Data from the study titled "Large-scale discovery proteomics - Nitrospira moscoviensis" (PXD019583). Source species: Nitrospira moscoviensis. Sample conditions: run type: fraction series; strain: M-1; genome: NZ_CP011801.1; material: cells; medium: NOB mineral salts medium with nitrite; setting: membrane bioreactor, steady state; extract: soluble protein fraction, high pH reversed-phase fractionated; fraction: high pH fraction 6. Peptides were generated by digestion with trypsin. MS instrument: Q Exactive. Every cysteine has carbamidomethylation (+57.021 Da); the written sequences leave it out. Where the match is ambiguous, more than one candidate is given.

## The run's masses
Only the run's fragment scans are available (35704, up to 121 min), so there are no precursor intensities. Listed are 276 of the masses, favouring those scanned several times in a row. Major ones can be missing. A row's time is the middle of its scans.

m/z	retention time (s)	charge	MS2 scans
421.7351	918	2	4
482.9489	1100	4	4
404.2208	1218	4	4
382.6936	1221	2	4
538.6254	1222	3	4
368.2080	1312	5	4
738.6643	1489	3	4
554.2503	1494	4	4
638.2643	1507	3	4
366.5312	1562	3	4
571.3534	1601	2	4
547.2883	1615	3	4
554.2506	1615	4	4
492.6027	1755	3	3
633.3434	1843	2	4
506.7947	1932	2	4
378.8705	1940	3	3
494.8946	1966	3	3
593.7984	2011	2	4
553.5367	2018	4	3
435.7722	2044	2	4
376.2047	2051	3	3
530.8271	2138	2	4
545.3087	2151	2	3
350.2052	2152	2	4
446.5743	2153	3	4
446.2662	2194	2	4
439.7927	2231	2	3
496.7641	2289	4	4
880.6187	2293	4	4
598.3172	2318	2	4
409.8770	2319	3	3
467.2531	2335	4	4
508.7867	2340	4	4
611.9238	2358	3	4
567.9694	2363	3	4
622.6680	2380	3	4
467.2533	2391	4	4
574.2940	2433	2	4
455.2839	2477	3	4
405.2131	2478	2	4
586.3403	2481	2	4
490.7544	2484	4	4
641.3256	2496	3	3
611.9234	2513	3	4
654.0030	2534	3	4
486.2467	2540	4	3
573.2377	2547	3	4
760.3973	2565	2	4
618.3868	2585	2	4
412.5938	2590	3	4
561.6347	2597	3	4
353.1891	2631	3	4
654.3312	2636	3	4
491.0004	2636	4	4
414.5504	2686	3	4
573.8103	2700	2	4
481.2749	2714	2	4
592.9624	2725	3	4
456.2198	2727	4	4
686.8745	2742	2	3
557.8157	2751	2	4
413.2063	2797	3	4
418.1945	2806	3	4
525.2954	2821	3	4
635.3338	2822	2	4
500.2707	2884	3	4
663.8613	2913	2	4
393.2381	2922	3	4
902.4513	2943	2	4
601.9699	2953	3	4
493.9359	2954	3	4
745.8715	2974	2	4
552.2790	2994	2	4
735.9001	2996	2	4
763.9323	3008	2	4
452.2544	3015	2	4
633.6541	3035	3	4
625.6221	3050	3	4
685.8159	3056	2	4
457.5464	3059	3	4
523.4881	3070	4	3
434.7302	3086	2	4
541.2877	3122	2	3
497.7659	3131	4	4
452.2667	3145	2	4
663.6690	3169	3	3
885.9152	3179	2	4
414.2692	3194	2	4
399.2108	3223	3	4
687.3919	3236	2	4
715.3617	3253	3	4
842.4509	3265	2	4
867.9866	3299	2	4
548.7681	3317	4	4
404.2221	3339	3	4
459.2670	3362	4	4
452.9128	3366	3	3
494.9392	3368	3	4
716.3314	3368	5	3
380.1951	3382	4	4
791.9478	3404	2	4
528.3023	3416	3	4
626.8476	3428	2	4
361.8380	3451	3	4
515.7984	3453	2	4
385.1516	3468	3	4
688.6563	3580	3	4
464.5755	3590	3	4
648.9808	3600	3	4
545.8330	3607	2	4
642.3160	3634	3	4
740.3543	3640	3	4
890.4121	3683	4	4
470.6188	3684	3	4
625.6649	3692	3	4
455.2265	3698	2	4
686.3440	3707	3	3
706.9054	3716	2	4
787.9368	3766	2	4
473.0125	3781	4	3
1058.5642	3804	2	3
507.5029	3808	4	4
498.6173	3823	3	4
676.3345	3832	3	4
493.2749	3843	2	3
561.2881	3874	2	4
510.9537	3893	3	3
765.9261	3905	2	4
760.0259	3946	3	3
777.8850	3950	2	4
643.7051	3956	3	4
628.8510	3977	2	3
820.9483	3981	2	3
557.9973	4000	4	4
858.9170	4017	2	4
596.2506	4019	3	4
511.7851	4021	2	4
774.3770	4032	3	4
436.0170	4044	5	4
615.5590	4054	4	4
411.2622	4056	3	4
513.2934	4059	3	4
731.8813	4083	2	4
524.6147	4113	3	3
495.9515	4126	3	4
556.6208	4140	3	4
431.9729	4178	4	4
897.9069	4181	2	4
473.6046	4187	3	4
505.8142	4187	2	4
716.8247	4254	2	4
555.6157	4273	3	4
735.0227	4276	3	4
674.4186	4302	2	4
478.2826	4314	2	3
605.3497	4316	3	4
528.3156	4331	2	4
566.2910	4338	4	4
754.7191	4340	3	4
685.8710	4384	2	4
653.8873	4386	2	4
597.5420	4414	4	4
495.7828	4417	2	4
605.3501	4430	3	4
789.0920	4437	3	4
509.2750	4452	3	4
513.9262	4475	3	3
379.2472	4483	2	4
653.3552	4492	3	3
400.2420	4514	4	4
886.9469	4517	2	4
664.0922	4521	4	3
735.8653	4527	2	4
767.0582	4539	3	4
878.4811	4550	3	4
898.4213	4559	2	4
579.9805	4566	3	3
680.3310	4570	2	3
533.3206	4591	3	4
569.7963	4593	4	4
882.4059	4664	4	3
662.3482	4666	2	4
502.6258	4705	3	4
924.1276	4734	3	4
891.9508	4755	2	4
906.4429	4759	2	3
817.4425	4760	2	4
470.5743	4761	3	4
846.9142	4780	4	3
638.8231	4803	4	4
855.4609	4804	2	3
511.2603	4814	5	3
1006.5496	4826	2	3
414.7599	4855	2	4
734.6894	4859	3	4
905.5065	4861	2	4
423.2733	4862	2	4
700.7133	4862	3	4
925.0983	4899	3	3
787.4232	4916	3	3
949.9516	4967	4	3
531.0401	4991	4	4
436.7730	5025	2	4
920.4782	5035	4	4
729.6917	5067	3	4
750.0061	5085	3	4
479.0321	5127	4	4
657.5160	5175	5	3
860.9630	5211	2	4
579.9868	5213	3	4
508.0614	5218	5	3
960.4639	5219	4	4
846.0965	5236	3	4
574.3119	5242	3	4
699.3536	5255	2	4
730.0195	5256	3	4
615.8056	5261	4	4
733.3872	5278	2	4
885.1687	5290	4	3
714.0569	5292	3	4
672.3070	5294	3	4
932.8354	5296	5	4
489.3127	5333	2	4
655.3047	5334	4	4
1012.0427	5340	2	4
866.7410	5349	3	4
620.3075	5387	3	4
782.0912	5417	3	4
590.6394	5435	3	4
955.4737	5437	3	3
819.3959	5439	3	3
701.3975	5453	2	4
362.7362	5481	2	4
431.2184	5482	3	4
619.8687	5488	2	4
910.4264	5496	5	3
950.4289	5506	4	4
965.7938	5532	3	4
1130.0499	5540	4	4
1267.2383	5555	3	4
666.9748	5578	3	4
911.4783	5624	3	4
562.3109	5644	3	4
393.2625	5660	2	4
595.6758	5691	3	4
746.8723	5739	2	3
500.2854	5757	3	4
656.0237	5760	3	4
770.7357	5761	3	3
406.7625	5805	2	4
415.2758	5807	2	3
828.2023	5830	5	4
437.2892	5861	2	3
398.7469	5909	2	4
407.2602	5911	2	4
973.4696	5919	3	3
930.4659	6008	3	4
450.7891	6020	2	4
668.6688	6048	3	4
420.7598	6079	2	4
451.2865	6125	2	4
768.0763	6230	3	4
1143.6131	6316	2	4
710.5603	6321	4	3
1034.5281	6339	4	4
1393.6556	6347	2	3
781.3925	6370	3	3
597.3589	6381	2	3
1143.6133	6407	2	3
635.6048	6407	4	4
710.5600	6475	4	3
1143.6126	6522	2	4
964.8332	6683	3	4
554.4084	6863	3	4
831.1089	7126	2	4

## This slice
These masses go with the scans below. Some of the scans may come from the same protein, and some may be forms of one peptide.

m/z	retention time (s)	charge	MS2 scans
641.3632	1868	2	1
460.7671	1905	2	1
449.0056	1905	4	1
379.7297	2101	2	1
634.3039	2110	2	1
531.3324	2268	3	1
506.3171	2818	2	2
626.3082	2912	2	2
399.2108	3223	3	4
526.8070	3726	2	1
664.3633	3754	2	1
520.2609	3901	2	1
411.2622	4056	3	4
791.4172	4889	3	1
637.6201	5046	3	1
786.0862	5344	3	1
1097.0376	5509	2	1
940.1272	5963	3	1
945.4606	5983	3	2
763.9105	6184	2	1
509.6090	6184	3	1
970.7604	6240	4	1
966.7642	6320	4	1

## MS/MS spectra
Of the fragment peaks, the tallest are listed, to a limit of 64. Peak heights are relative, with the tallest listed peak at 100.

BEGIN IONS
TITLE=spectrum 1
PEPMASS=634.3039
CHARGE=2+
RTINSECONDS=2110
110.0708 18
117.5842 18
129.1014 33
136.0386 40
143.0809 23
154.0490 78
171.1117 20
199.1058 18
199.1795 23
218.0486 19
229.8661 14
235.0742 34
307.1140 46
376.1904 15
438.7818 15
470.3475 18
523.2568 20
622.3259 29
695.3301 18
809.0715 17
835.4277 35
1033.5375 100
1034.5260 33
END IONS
Sequences that fit: {"SM(+15.99)PTNVVFGGSR": "high, 90%"}
Protein: Putative P-loop guanosine triphosphatase, CobW-like (NITMOv2_3444, A0A0K2GFW2)
Peak identities:
376.1904	y4
523.2568	y5
622.3259	y6
835.4277	y8
1033.5375	y10
235.0742	b2

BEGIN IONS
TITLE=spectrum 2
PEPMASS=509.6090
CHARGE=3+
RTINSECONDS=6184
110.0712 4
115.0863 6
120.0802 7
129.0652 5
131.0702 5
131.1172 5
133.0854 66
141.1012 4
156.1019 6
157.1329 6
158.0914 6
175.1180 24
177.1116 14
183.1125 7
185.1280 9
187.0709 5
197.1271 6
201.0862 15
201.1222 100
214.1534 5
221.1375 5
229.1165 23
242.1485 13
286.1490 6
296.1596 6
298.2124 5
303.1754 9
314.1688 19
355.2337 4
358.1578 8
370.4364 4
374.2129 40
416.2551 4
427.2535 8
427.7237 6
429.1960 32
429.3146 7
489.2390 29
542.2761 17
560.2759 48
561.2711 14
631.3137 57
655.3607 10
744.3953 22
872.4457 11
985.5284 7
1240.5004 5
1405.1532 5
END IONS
Sequences that fit: {"DLEALLQLAADAQR": "very high, 99%"}
Protein: Uncharacterized protein (NITMOv2_4574, A0A0K2GK18)
Peak identities:
175.1180	y1
303.1754	y2
374.2129	y3
489.2390	y4
560.2759	y5
631.3137	y6
744.3953	y7
872.4457	y8
985.5284	y9
229.1165	b2
358.1578	b3
429.1960	b4
542.2761	b5
655.3607	b6
158.0914	y1-NH3
286.1490	y2-NH3
427.7237	y8-H2O^2
201.1222	a2
157.1329	int. AL-CO
185.1280	int. AL
187.0709	int. AD
201.0862	int. EA
214.1534	int. LQ-CO
242.1485	int. LQ
296.1596	int. LEA-H2O
298.2124	int. ALL
314.1688	int. LEA
355.2337	int. LLQ
427.2535	int. LEAL

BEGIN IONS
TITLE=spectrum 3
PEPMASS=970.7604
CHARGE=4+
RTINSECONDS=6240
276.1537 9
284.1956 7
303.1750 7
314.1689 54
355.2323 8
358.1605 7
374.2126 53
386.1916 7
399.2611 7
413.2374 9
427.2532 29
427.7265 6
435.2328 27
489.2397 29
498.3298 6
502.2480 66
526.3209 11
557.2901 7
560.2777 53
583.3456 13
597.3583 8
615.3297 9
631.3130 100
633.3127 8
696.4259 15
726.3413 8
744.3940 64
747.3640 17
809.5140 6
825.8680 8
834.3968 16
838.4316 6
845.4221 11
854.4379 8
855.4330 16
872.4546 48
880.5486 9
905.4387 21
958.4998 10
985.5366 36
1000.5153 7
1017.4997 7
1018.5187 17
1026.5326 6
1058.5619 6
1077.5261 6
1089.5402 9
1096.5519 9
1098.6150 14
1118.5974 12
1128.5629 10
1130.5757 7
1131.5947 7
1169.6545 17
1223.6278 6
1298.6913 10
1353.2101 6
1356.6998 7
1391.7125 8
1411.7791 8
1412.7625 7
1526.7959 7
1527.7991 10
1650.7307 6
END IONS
Sequences that fit: {"ALELVGLLAGSSPKPADEIESM(+15.99)KDLEALLQLAADAQR selected as M+1": "very high, 98%"}
Protein: Uncharacterized protein (NITMOv2_4574, A0A0K2GK18)
Peak identities:
303.1750	y2
374.2126	y3
489.2397	y4
560.2777	y5
631.3130	y6
744.3940	y7
872.4546	y8
985.5366	y9
1098.6150	y10
1169.6545	y11
1298.6913	y12
1411.7791	y13
1526.7959	y14
1130.5757	y20^2
1223.6278	y22^2
1000.5153	y28^3
314.1689	b3
427.2532	b4
526.3209	b5
583.3456	b6
696.4259	b7
809.5140	b8
880.5486	b9
854.4379	y8-H2O
855.4330	y8-NH3
427.7265	y8-H2O^2
399.2611	a4
498.3298	a5
284.1956	int. GLL
355.2323	int. LLQ
358.1605	int. DEI
1527.7991	y14 iso1

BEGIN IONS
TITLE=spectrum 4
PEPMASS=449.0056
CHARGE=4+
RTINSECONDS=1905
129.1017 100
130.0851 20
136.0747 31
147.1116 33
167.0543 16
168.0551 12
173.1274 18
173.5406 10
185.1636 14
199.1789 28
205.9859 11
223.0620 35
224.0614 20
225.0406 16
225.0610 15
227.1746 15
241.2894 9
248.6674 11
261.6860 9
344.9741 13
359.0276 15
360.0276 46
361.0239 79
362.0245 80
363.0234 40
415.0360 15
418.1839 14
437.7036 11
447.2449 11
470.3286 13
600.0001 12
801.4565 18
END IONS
Sequences that fit: {"LLKENGHTVAAYHLVK": "high, 90%"}
Protein: Molybdenum cofactor biosynthesis protein B (moaB, A0A0K2GB33)
Peak identities:
147.1116	y1
248.6674	y4^2
801.4565	y7
227.1746	b2
447.2449	b8^2
129.1017	y1-H2O
130.0851	y1-NH3
199.1789	a2
136.0747	imm Y

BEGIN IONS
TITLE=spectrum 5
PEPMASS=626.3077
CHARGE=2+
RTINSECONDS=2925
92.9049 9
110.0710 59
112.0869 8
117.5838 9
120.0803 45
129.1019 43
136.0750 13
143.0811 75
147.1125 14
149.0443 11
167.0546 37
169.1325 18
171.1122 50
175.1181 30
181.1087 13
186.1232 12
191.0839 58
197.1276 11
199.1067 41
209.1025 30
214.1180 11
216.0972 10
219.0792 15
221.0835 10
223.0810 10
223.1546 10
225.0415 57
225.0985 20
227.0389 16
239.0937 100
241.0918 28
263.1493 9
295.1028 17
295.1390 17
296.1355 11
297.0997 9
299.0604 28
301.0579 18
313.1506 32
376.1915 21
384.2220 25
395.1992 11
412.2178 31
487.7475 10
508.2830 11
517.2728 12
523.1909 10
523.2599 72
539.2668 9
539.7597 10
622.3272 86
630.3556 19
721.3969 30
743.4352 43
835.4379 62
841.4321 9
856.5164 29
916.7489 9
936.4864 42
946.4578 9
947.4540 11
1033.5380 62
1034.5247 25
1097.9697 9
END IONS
Against scan 1, the neutral mass is about 15.99 Da lighter. Shared peaks include scan 1's y4, y5, y6, y8 and y10. Moved by the same mass: that scan's b2 to 219.0792.
Sequences that fit: {"SMPTNVVFGGSR": "very high, 99%"}
Protein: Putative P-loop guanosine triphosphatase, CobW-like (NITMOv2_3444, A0A0K2GFW2)
Peak identities:
175.1181	y1
376.1915	y4
523.2599	y5
622.3272	y6
721.3969	y7
835.4379	y8
936.4864	y9
1033.5380	y10
517.2728	y10^2
219.0792	b2
191.0839	a2
295.1390	int. PTN-H2O
313.1506	int. PTN
412.2178	int. PTNV
112.0869	imm R-NH3
120.0803	imm F

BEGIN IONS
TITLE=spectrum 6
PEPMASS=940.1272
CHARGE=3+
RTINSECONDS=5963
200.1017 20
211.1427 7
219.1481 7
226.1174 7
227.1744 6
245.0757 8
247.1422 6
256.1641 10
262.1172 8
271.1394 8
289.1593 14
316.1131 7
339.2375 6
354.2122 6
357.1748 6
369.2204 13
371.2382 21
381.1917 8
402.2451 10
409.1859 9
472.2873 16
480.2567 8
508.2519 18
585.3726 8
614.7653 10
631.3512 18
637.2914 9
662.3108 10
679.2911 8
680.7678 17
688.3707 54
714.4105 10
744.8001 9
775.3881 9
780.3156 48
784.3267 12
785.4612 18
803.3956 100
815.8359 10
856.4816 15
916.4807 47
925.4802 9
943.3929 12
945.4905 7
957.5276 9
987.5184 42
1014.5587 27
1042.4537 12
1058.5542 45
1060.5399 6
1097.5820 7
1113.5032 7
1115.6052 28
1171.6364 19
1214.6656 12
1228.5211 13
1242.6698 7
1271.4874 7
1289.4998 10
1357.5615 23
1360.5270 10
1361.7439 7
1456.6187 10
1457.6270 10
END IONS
Sequences that fit: {"FTRDEMYVADEVFVTGTAAELTPVR selected as M+1": "very high, 99%"}
Protein: Branched-chain-amino-acid aminotransferase (ilvE, A0A0K2GA12)
Peak identities:
371.2382	y3
472.2873	y4
585.3726	y5
714.4105	y6
785.4612	y7
856.4816	y8
957.5276	y9
1014.5587	y10
1115.6052	y11
1214.6656	y12
1361.7439	y13
780.3156	b6
943.3929	b7
1042.4537	b8
1113.5032	b9
1228.5211	b10
614.7653	b10^2
1357.5615	b11
679.2911	b11^2
1456.6187	b12
354.2122	y3-NH3
1097.5820	y11-H2O
316.1131	int. ADE
1457.6270	b12 iso1

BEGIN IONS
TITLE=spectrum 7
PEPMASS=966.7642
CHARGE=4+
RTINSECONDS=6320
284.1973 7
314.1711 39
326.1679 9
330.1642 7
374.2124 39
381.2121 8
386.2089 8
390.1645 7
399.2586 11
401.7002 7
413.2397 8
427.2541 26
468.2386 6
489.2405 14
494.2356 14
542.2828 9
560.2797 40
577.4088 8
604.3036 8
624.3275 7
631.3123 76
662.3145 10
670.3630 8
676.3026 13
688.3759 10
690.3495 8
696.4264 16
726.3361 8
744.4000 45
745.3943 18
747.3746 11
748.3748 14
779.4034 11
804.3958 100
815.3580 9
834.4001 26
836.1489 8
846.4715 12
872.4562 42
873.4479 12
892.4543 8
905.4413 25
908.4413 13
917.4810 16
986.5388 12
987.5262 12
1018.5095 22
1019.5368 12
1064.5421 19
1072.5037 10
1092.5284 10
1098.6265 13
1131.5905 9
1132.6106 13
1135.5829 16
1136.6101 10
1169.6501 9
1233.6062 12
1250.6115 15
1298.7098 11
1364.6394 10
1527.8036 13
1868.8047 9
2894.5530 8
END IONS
Sequences that fit: {"ALELVGLLAGSSPKPADEIESMKDLEALLQLAADAQR selected as M+1": "high, 90%"}
Protein: Uncharacterized protein (NITMOv2_4574, A0A0K2GK18)
Peak identities:
374.2124	y3
489.2405	y4
560.2797	y5
631.3123	y6
744.4000	y7
872.4562	y8
1098.6265	y10
1169.6501	y11
1298.7098	y12
314.1711	b3
427.2541	b4
696.4264	b7
987.5262	b20-NH3^2
399.2586	a4
284.1973	int. GLL
330.1642	int. IES

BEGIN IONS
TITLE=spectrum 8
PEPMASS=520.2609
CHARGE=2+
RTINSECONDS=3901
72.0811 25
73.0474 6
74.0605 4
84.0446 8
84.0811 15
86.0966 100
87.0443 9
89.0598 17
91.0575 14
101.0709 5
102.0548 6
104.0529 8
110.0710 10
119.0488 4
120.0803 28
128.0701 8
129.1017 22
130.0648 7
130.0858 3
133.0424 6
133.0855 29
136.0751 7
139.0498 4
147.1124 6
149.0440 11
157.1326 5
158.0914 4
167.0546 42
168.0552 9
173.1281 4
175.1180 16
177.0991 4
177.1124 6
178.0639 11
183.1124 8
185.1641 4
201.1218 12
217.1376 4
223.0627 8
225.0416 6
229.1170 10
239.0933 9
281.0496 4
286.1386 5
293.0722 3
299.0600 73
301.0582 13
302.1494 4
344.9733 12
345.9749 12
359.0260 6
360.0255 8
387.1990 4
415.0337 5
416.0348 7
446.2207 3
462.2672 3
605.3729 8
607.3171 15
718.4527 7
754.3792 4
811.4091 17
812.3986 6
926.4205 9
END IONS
Sequences that fit: {"LDGFGEVFR": "very high, 99%"}
Protein: Molybdenum cofactor biosynthesis protein B (moaB, A0A0K2GB33)
Peak identities:
175.1180	y1
607.3171	y5
754.3792	y6
811.4091	y7
229.1170	b2
286.1386	b3
158.0914	y1-NH3
201.1218	a2
72.0811	imm V
84.0446	imm E-H2O
86.0966	imm L/I
102.0548	imm E
120.0803	imm F

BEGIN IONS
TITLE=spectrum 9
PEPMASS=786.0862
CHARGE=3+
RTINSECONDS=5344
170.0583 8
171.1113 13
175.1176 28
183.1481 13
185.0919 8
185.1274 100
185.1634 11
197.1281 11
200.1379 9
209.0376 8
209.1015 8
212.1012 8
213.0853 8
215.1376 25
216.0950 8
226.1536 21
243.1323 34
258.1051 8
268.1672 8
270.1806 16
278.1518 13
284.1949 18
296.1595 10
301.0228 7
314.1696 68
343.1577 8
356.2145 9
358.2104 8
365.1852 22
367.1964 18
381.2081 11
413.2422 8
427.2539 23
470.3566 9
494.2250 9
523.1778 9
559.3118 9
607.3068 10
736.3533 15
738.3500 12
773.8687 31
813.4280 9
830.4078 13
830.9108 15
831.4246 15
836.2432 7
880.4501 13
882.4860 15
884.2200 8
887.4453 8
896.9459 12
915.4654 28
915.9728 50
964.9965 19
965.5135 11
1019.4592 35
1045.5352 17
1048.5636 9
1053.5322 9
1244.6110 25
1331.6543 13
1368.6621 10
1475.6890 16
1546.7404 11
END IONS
Sequences that fit: {"ALELVGLLAGSSPKPADEIESMK selected as M+1": "very high, 99%"}
Protein: Uncharacterized protein (NITMOv2_4574, A0A0K2GK18)
Peak identities:
278.1518	y2
365.1852	y3
494.2250	y4
607.3068	y5
736.3533	y6
1019.4592	y9
1244.6110	y11
1331.6543	y12
1475.6890	y14
738.3500	y14^2
1546.7404	y15
773.8687	y15^2
830.4078	y16^2
915.4654	y18^2
964.9965	y19^2
185.1274	b2
314.1696	b3
427.2539	b4
296.1595	b3-H2O
171.1113	int. GL
185.0919	int. SP
215.1376	int. LE-CO
216.0950	int. AGS
226.1536	int. PK
243.1323	int. LE
270.1806	int. LVG
284.1949	int. GLL
356.2145	int. LEL
830.9108	y16^2 iso1
915.9728	y18^2 iso1

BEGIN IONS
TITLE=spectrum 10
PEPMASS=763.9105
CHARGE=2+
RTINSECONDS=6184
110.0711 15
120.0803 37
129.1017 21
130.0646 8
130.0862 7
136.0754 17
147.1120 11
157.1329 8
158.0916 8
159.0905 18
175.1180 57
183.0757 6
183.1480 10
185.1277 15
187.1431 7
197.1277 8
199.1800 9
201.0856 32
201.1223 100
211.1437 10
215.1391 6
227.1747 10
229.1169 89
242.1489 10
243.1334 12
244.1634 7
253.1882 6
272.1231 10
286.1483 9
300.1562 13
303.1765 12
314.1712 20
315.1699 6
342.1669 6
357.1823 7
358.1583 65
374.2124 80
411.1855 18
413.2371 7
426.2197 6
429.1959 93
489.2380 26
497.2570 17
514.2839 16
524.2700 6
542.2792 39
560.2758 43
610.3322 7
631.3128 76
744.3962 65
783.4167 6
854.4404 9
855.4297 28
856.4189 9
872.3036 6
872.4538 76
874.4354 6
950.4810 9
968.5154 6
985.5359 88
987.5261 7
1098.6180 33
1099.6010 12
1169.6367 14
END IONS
Same neutral mass as scan 2, in a different charge state and at about the same time. Recurring here: scan 2's y2, y3, y4, y5, y6, y7, y8 and y9.
Sequences that fit: {"DLEALLQLAADAQR": "very high, 99%"}
Protein: Uncharacterized protein (NITMOv2_4574, A0A0K2GK18)
Peak identities:
175.1180	y1
303.1765	y2
374.2124	y3
489.2380	y4
560.2758	y5
631.3128	y6
744.3962	y7
872.4538	y8
985.5359	y9
1098.6180	y10
229.1169	b2
358.1583	b3
429.1959	b4
542.2792	b5
783.4167	b7
158.0916	y1-NH3
286.1483	y2-NH3
357.1823	y3-NH3
854.4404	y8-H2O
855.4297	y8-NH3
968.5154	y9-NH3
411.1855	b4-H2O
524.2700	b5-H2O
201.1223	a2
514.2839	a5
157.1329	int. AL-CO
183.0757	int. EA-H2O
185.1277	int. AL
199.1800	int. LL-CO
201.0856	int. EA
215.1391	int. LE-CO
227.1747	int. LL
242.1489	int. LQ
243.1334	int. LE
314.1712	int. LEA

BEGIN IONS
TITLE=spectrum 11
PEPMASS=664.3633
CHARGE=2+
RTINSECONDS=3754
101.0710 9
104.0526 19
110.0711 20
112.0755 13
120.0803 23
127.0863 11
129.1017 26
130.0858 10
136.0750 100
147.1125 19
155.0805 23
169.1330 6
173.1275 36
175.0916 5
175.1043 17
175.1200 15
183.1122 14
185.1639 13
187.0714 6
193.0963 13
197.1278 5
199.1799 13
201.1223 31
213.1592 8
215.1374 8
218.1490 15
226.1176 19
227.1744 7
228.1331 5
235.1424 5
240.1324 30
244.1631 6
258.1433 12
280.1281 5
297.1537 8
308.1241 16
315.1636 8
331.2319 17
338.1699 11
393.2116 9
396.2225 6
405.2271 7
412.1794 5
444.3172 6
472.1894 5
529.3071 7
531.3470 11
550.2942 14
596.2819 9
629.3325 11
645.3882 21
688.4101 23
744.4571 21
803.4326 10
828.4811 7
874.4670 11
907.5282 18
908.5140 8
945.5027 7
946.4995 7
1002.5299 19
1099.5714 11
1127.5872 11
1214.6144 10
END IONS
Sequences that fit: {"ISGYYVNSILAK": "very high, 99%"}
Protein: Branched-chain-amino-acid aminotransferase (ilvE, A0A0K2GA12)
Peak identities:
147.1125	y1
218.1490	y2
331.2319	y3
444.3172	y4
531.3470	y5
645.3882	y6
744.4571	y7
907.5282	y8
201.1223	b2
258.1433	b3
129.1017	y1-H2O
130.0858	y1-NH3
183.1122	b2-H2O
240.1324	b3-H2O
173.1275	a2
199.1799	int. IL-CO
227.1744	int. IL
297.1537	int. NSI-H2O
308.1241	int. SGY
315.1636	int. NSI
136.0750	imm Y

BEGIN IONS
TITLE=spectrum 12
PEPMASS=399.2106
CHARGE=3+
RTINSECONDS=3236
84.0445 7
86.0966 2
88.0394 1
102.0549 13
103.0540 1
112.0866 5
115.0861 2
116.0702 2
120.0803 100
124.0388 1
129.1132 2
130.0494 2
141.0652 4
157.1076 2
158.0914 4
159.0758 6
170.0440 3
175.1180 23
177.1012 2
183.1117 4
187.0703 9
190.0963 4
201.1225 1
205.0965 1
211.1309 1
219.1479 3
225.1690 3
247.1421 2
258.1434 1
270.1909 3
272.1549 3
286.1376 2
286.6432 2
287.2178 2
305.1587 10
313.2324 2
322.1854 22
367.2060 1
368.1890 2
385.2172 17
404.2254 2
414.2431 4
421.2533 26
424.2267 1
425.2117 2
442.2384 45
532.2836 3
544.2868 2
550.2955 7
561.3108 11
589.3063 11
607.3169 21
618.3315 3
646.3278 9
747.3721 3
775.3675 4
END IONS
Relative to scan 8, this peptide measures about 156.10 Da heavier. Recurring here: scan 8's y1 and y5. Moved by the same mass: scan 8's b2 to 385.2172 (b3 here), b3 to 442.2384 (b4 here).
Sequences that fit: {"RLDGFGEVFR": "very high, 99%"}
Protein: Molybdenum cofactor biosynthesis protein B (moaB, A0A0K2GB33)
Peak identities:
175.1180	y1
322.1854	y2
421.2533	y3
211.1309	y3^2
550.2955	y4
607.3169	y5
270.1909	b2
385.2172	b3
442.2384	b4
589.3063	b5
646.3278	b6
775.3675	b7
157.1076	y1-H2O
158.0914	y1-NH3
305.1587	y2-NH3
404.2254	y3-NH3
532.2836	y4-H2O
367.2060	b3-H2O
368.1890	b3-NH3
424.2267	b4-H2O
425.2117	b4-NH3
286.6432	b5-NH3^2
129.1132	a1
414.2431	a4
561.3108	a5
618.3315	a6
747.3721	a7
159.0758	int. GE-CO
177.1012	int. GF-CO
187.0703	int. GE
205.0965	int. GF
219.1479	int. VF-CO
247.1421	int. VF
286.1376	int. LDG
84.0445	imm E-H2O
86.0966	imm L/I
88.0394	imm D
102.0549	imm E
112.0866	imm R-NH3
120.0803	imm F

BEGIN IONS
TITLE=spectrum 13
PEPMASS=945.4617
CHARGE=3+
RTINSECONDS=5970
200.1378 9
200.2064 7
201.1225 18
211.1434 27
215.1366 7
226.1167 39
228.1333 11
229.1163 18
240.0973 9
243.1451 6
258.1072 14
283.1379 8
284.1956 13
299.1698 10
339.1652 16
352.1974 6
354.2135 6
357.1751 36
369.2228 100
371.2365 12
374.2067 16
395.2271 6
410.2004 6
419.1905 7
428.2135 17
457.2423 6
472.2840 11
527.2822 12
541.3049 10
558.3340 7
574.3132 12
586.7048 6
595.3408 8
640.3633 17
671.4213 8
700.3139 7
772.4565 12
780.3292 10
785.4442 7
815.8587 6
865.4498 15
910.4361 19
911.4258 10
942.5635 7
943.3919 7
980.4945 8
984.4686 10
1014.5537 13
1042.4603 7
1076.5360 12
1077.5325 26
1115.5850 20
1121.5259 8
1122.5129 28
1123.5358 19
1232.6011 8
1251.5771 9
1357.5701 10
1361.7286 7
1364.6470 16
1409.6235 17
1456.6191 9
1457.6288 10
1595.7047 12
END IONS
Sequences that fit: {"FTRDEM(+15.99)YVADEVFVTGTAAELTPVR selected as M+1": "high, 85%"}
Protein: Branched-chain-amino-acid aminotransferase (ilvE, A0A0K2GA12)
Peak identities:
371.2365	y3
472.2840	y4
785.4442	y7
1014.5537	y10
1115.5850	y11
1361.7286	y13
354.2135	y3-NH3
228.1333	y4-NH3^2

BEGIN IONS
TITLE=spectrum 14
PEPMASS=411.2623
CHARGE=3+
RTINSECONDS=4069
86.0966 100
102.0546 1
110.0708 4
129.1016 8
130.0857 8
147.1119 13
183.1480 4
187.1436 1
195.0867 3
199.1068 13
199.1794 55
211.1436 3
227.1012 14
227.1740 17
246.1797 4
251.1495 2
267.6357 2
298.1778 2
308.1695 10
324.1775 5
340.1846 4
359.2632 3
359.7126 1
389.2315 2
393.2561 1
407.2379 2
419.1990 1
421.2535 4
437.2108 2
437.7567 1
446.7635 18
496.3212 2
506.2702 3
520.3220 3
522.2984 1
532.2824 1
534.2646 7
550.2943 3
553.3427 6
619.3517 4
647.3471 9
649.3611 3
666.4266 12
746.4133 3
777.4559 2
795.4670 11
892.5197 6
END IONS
Sequences that fit: {"LILPELGHLVK": "very high, 99%"}
Protein: Molybdenum cofactor biosynthesis protein B (moaB, A0A0K2GB33)
Peak identities:
147.1119	y1
246.1797	y2
359.2632	y3
496.3212	y4
553.3427	y5
666.4266	y6
795.4670	y7
892.5197	y8
446.7635	y8^2
298.1778	y8^3
227.1740	b2
129.1016	y1-H2O
130.0857	y1-NH3
777.4559	y7-H2O
389.2315	y7-H2O^2
437.7567	y8-H2O^2
199.1794	a2
183.1480	int. LP-CO
195.0867	int. GH
199.1068	int. PE-CO
211.1436	int. LP
227.1012	int. PE
251.1495	int. HL
308.1695	int. LGH
340.1846	int. LPE
407.2379	int. GHLV
421.2535	int. LGHL
437.2108	int. ELGH
534.2646	int. PELGH
647.3471	int. PELGHL
86.0966	imm L/I
102.0546	imm E
110.0708	imm H

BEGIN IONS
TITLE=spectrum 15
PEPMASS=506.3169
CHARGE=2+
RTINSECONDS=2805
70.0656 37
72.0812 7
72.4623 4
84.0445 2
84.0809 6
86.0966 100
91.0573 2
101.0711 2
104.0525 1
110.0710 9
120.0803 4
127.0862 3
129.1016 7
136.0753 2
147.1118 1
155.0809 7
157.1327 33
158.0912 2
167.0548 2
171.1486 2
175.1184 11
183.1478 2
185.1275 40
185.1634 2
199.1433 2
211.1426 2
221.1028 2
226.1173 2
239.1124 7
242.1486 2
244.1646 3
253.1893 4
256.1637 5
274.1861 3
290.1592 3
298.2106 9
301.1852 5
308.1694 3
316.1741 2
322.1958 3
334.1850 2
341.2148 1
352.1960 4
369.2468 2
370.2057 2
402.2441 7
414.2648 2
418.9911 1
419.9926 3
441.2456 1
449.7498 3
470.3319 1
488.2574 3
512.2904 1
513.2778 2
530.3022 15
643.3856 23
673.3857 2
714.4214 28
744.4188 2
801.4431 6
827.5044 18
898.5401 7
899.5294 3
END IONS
Sequences that fit: {"LALALQQVR": "very high, 99%"}
Protein: HIT domain-containing protein (NITMOv2_0795, A0A0K2G8G5)
Peak identities:
175.1184	y1
274.1861	y2
402.2441	y3
530.3022	y4
643.3856	y5
322.1958	y5^2
714.4214	y6
827.5044	y7
898.5401	y8
185.1275	b2
298.2106	b3
369.2468	b4
158.0912	y1-NH3
512.2904	y4-H2O
513.2778	y4-NH3
157.1327	a2
242.1486	int. LQ
256.1637	int. ALA
370.2057	int. LQQ
441.2456	int. ALQQ
72.0812	imm V
84.0445	imm Q-NH3
86.0966	imm L/I
101.0711	imm Q

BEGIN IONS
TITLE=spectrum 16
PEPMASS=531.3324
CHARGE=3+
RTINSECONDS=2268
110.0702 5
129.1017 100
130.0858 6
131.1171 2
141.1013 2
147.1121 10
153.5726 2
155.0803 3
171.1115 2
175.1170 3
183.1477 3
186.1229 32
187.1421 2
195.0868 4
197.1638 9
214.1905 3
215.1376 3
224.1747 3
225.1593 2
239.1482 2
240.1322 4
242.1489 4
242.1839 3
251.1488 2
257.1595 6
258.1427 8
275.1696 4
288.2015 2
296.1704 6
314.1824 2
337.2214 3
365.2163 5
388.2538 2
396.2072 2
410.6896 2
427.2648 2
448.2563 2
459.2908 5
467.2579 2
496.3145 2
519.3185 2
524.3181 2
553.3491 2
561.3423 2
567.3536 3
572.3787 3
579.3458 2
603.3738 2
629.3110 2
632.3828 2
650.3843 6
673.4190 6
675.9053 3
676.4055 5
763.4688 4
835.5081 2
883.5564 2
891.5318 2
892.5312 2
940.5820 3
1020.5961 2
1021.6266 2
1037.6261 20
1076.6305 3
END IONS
Sequences that fit: {"KIGAGKPGPITLALQK": "very high, 99%"}
Protein: Branched-chain-amino-acid aminotransferase (ilvE, A0A0K2GA12)
Peak identities:
147.1121	y1
275.1696	y2
388.2538	y3
459.2908	y4
572.3787	y5
673.4190	y6
883.5564	y8
940.5820	y9
1037.6261	y10
519.3185	y10^2
675.9053	y14^2
242.1839	b2
427.2648	b5
567.3536	b12^2
129.1017	y1-H2O
130.0858	y1-NH3
257.1595	y2-H2O
258.1427	y2-NH3
1020.5961	y10-NH3
224.1747	b2-H2O
225.1593	b2-NH3
141.1013	b3-H2O^2
214.1905	a2
242.1489	int. IGA
314.1824	int. GAGK
365.2163	int. PGPI
579.3458	int. PGPITL
676.4055	y14^2 iso1

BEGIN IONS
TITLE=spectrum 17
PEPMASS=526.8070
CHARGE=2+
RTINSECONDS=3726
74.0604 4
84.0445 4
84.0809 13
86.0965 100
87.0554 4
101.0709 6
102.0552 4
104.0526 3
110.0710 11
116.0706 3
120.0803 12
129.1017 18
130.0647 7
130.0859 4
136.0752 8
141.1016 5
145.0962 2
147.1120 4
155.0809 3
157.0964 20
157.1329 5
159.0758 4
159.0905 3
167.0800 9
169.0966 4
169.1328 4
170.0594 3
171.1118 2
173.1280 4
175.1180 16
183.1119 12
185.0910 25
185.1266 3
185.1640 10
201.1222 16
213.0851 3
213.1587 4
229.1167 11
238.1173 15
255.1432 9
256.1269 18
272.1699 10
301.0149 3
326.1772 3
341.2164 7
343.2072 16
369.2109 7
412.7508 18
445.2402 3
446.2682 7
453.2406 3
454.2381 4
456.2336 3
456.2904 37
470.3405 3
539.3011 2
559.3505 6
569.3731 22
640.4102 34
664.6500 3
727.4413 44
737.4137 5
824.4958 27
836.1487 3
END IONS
Sequences that fit: {"LDPSALLAPR": "very high, 99%"}
Protein: Putative P-loop guanosine triphosphatase, CobW-like (NITMOv2_3444, A0A0K2GFW2)
Peak identities:
175.1180	y1
272.1699	y2
343.2072	y3
456.2904	y4
569.3731	y5
640.4102	y6
727.4413	y7
824.4958	y8
412.7508	y8^2
229.1167	b2
255.1432	y2-NH3
326.1772	y3-NH3
201.1222	a2
141.1016	int. AP-CO
157.0964	int. PS-CO
157.1329	int. AL-CO
159.0758	int. SA
167.0800	int. PS-H2O
169.0966	int. AP
185.0910	int. PS
185.1266	int. AL
213.0851	int. DP
238.1173	int. PSA-H2O
256.1269	int. PSA
369.2109	int. PSAL
86.0965	imm L/I

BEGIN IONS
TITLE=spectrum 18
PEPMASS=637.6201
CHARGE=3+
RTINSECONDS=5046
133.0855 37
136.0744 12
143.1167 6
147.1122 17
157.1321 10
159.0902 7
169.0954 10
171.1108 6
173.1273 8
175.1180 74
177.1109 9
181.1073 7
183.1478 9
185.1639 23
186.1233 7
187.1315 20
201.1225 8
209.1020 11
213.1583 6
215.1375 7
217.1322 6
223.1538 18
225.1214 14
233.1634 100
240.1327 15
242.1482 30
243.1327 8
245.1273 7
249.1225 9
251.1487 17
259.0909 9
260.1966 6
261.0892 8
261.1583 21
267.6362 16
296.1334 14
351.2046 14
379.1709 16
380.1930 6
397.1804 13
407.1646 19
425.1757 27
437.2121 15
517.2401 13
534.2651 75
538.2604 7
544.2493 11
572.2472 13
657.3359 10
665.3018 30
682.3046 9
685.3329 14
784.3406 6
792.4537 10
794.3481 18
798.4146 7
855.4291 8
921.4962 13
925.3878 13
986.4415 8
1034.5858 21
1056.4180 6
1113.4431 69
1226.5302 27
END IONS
Sequences that fit: {"LFESAHIGMMEMPFDR": "very high, 99%"}
Protein: Branched-chain-amino-acid aminotransferase (ilvE, A0A0K2GA12)
Peak identities:
175.1180	y1
437.2121	y3
534.2651	y4
267.6362	y4^2
665.3018	y5
794.3481	y6
925.3878	y7
1056.4180	y8
1113.4431	y9
1226.5302	y10
682.3046	y11^2
261.1583	b2
685.3329	b6
798.4146	b7
855.4291	b8
517.2401	y4-NH3
233.1634	a2
657.3359	a6
143.1167	int. IG-CO
171.1108	int. IG
181.1073	int. AH-CO
209.1020	int. AH
217.1322	int. PF-CO
223.1538	int. HI-CO
245.1273	int. PF
251.1487	int. HI
261.0892	int. ME
296.1334	int. SAH
425.1757	int. ESAH

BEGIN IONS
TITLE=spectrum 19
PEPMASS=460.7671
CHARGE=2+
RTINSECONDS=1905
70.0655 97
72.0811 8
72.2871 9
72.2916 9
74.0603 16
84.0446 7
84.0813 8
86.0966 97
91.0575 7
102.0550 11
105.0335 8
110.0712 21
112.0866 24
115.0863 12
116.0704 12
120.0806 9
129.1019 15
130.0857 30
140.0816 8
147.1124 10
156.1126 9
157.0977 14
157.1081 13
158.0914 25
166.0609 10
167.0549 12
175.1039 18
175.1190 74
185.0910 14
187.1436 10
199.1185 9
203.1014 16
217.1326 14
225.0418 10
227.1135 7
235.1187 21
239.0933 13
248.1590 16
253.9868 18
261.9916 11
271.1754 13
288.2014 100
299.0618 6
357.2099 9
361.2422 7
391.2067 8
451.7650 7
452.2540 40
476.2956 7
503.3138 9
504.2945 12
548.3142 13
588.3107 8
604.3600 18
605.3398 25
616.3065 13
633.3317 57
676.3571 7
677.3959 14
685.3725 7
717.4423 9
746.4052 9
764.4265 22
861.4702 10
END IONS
Sequences that fit: {"RSFIELR": "very high, 99%"}
Protein: Uncharacterized protein (NITMOv2_4574, A0A0K2GK18)
Peak identities:
175.1190	y1
288.2014	y2
677.3959	y5
764.4265	y6
391.2067	b3
504.2945	b4
633.3317	b5
157.1081	y1-H2O
158.0914	y1-NH3
271.1754	y2-NH3
227.1135	b2-NH3
616.3065	b5-NH3
476.2956	a4
605.3398	a5
451.7650	precursor-H2O^2
452.2540	precursor-NH3^2
84.0446	imm E-H2O
86.0966	imm L/I
102.0550	imm E
112.0866	imm R-NH3
120.0806	imm F

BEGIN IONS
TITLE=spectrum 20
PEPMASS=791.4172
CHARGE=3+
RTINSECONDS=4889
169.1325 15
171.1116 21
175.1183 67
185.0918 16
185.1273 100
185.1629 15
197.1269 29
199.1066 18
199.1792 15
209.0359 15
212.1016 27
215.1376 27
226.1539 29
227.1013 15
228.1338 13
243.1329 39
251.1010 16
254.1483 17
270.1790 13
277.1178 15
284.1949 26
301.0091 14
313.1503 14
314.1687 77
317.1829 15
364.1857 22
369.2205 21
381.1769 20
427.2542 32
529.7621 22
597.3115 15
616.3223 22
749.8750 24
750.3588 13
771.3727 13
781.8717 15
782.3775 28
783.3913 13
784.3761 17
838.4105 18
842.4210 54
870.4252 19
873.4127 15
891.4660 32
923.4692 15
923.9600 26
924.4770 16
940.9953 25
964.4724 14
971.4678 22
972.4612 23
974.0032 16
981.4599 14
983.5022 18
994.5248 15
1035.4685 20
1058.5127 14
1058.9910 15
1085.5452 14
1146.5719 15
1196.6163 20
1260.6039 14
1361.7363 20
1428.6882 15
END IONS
Sequences that fit: {"ALELVGLLAGSSPKPADEIESM(+15.99)K selected as M+1": "high, 90%"}
Protein: Uncharacterized protein (NITMOv2_4574, A0A0K2GK18)
Peak identities:
381.1769	y3
1035.4685	y9
1260.6039	y11
781.8717	y15^2
838.4105	y16^2
923.4692	y18^2
185.1273	b2
314.1687	b3
427.2542	b4
277.1178	y2-NH3
317.1829	y3-CH4SO
971.4678	y9-CH4SO
1196.6163	y11-CH4SO
749.8750	y15-CH4SO^2
891.4660	y18-CH4SO^2
964.4724	y19-NH3^2
1085.5452	y21-NH3^2
270.1790	int. LVG
284.1949	int. GLL
782.3775	y15^2 iso1

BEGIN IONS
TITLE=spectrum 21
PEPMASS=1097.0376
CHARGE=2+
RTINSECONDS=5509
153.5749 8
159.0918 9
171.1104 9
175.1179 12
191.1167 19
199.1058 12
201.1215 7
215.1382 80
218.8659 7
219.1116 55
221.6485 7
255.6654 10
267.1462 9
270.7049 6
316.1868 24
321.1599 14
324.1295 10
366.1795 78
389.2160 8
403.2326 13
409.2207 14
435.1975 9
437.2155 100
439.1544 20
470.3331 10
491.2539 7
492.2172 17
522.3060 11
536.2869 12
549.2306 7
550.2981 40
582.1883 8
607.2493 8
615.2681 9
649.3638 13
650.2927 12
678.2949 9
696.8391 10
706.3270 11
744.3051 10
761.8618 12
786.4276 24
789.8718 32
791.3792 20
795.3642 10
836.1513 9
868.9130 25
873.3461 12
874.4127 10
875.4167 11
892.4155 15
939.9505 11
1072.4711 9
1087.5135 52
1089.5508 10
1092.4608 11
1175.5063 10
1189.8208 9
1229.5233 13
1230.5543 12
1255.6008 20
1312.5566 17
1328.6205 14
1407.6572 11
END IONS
Sequences that fit: {"AFFAIVHGEDPAHEGWLTPV": "very high, 99%"}
Protein: Branched-chain-amino-acid aminotransferase (ilvE, A0A0K2GA12)
Peak identities:
215.1382	y2
316.1868	y3
1407.6572	y13
219.1116	b2
366.1795	b3
437.2155	b4
550.2981	b5
649.3638	b6
786.4276	b7
1087.5135	b10
1255.6008	b12
696.8391	b13^2
789.8718	b15^2
191.1167	a2
409.2207	a4
522.3060	a5
171.1104	int. TP-CO
199.1058	int. TP
324.1295	int. HGE
435.1975	int. PAHE
439.1544	int. HGED
492.2172	int. PAHEG
678.2949	int. PAHEGW
159.0918	imm W

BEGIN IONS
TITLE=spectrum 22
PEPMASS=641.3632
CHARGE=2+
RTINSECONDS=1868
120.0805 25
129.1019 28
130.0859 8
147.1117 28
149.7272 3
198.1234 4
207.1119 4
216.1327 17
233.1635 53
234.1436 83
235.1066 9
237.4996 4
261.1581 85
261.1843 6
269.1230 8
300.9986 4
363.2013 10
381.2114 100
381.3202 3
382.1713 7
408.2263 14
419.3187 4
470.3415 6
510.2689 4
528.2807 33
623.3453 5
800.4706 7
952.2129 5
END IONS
Sequences that fit: none found

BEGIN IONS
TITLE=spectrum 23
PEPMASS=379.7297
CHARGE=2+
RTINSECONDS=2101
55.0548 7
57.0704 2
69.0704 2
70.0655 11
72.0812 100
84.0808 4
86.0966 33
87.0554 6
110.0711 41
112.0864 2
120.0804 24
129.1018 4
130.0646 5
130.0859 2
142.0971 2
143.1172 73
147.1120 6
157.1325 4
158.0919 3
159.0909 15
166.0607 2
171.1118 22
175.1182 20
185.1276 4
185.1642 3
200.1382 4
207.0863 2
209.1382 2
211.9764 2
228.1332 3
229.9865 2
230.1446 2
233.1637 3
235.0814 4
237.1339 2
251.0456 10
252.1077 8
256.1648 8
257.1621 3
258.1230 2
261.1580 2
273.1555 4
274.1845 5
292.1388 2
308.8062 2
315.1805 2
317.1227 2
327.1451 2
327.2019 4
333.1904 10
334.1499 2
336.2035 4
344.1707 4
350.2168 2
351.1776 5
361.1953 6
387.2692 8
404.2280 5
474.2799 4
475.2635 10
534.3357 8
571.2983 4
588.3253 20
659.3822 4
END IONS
Sequences that fit: {"VAIAAWK": "very high, 99%"}
Protein: Branched-chain-amino-acid aminotransferase (ilvE, A0A0K2GA12)
Peak identities:
147.1120	y1
333.1904	y2
404.2280	y3
475.2635	y4
659.3822	y6
171.1118	b2
129.1018	y1-H2O
130.0859	y1-NH3
315.1805	y2-H2O
143.1172	a2
157.1325	int. AI-CO
185.1276	int. AI
256.1648	int. AIA
258.1230	int. AW
327.2019	int. AIAA
72.0812	imm V
84.0808	imm K-NH3
86.0966	imm L/I
159.0909	imm W

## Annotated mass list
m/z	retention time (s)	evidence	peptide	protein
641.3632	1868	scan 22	not assigned	-
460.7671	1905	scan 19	RSFIELR	Uncharacterized protein (A0A0K2GK18)
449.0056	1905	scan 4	LLKENGHTVAAYHLVK	moaB
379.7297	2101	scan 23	VAIAAWK	ilvE
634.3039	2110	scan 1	SM(+15.99)PTNVVFGGSR	Putative P-loop guanosine triphosphatase, CobW-like (A0A0K2GFW2)
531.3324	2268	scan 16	KIGAGKPGPITLALQK	ilvE
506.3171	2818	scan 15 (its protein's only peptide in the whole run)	LALALQQVR	HIT domain-containing protein (A0A0K2G8G5) (rests on one peptide)
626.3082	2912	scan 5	SMPTNVVFGGSR	Putative P-loop guanosine triphosphatase, CobW-like (A0A0K2GFW2)
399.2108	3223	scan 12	RLDGFGEVFR	moaB
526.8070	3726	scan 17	LDPSALLAPR	Putative P-loop guanosine triphosphatase, CobW-like (A0A0K2GFW2)
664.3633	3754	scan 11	ISGYYVNSILAK	ilvE
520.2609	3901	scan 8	LDGFGEVFR	moaB
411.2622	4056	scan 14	LILPELGHLVK	moaB
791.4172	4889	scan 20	ALELVGLLAGSSPKPADEIESM(+15.99)K selected as M+1	Uncharacterized protein (A0A0K2GK18)
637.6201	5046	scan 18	LFESAHIGMMEMPFDR	ilvE
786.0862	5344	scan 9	ALELVGLLAGSSPKPADEIESMK selected as M+1	Uncharacterized protein (A0A0K2GK18)
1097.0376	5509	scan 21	AFFAIVHGEDPAHEGWLTPV	ilvE
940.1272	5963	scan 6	FTRDEMYVADEVFVTGTAAELTPVR selected as M+1	ilvE
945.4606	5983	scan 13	FTRDEM(+15.99)YVADEVFVTGTAAELTPVR selected as M+1	ilvE
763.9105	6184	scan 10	DLEALLQLAADAQR	Uncharacterized protein (A0A0K2GK18)
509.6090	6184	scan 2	DLEALLQLAADAQR	Uncharacterized protein (A0A0K2GK18)
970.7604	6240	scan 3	ALELVGLLAGSSPKPADEIESM(+15.99)KDLEALLQLAADAQR selected as M+1	Uncharacterized protein (A0A0K2GK18)
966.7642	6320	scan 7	ALELVGLLAGSSPKPADEIESMKDLEALLQLAADAQR selected as M+1	Uncharacterized protein (A0A0K2GK18)

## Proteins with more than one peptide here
- Scans 1, 5 and 17: 2 peptides of Putative P-loop guanosine triphosphatase, CobW-like (NITMOv2_3444, A0A0K2GFW2). These scans cover residues 187-196 and 202-213 of its 323 residues.
- Scans 2, 3, 7, 9, 10, 19 and 20: 4 peptides of Uncharacterized protein (NITMOv2_4574, A0A0K2GK18). These scans cover residues 53-59 and 62-98 of its 245 residues.
- Scans 4, 8, 12 and 14: 4 peptides of Molybdenum cofactor biosynthesis protein B (moaB, A0A0K2GB33). These scans cover residues 42-57, 104-113 and 156-166 of its 170 residues.
- Scans 6, 11, 13, 16, 18, 21 and 23: 6 peptides of Branched-chain-amino-acid aminotransferase (ilvE, A0A0K2GA12). These scans cover residues 60-75, 118-124, 159-170, 239-263 and 269-304 of its 304 residues.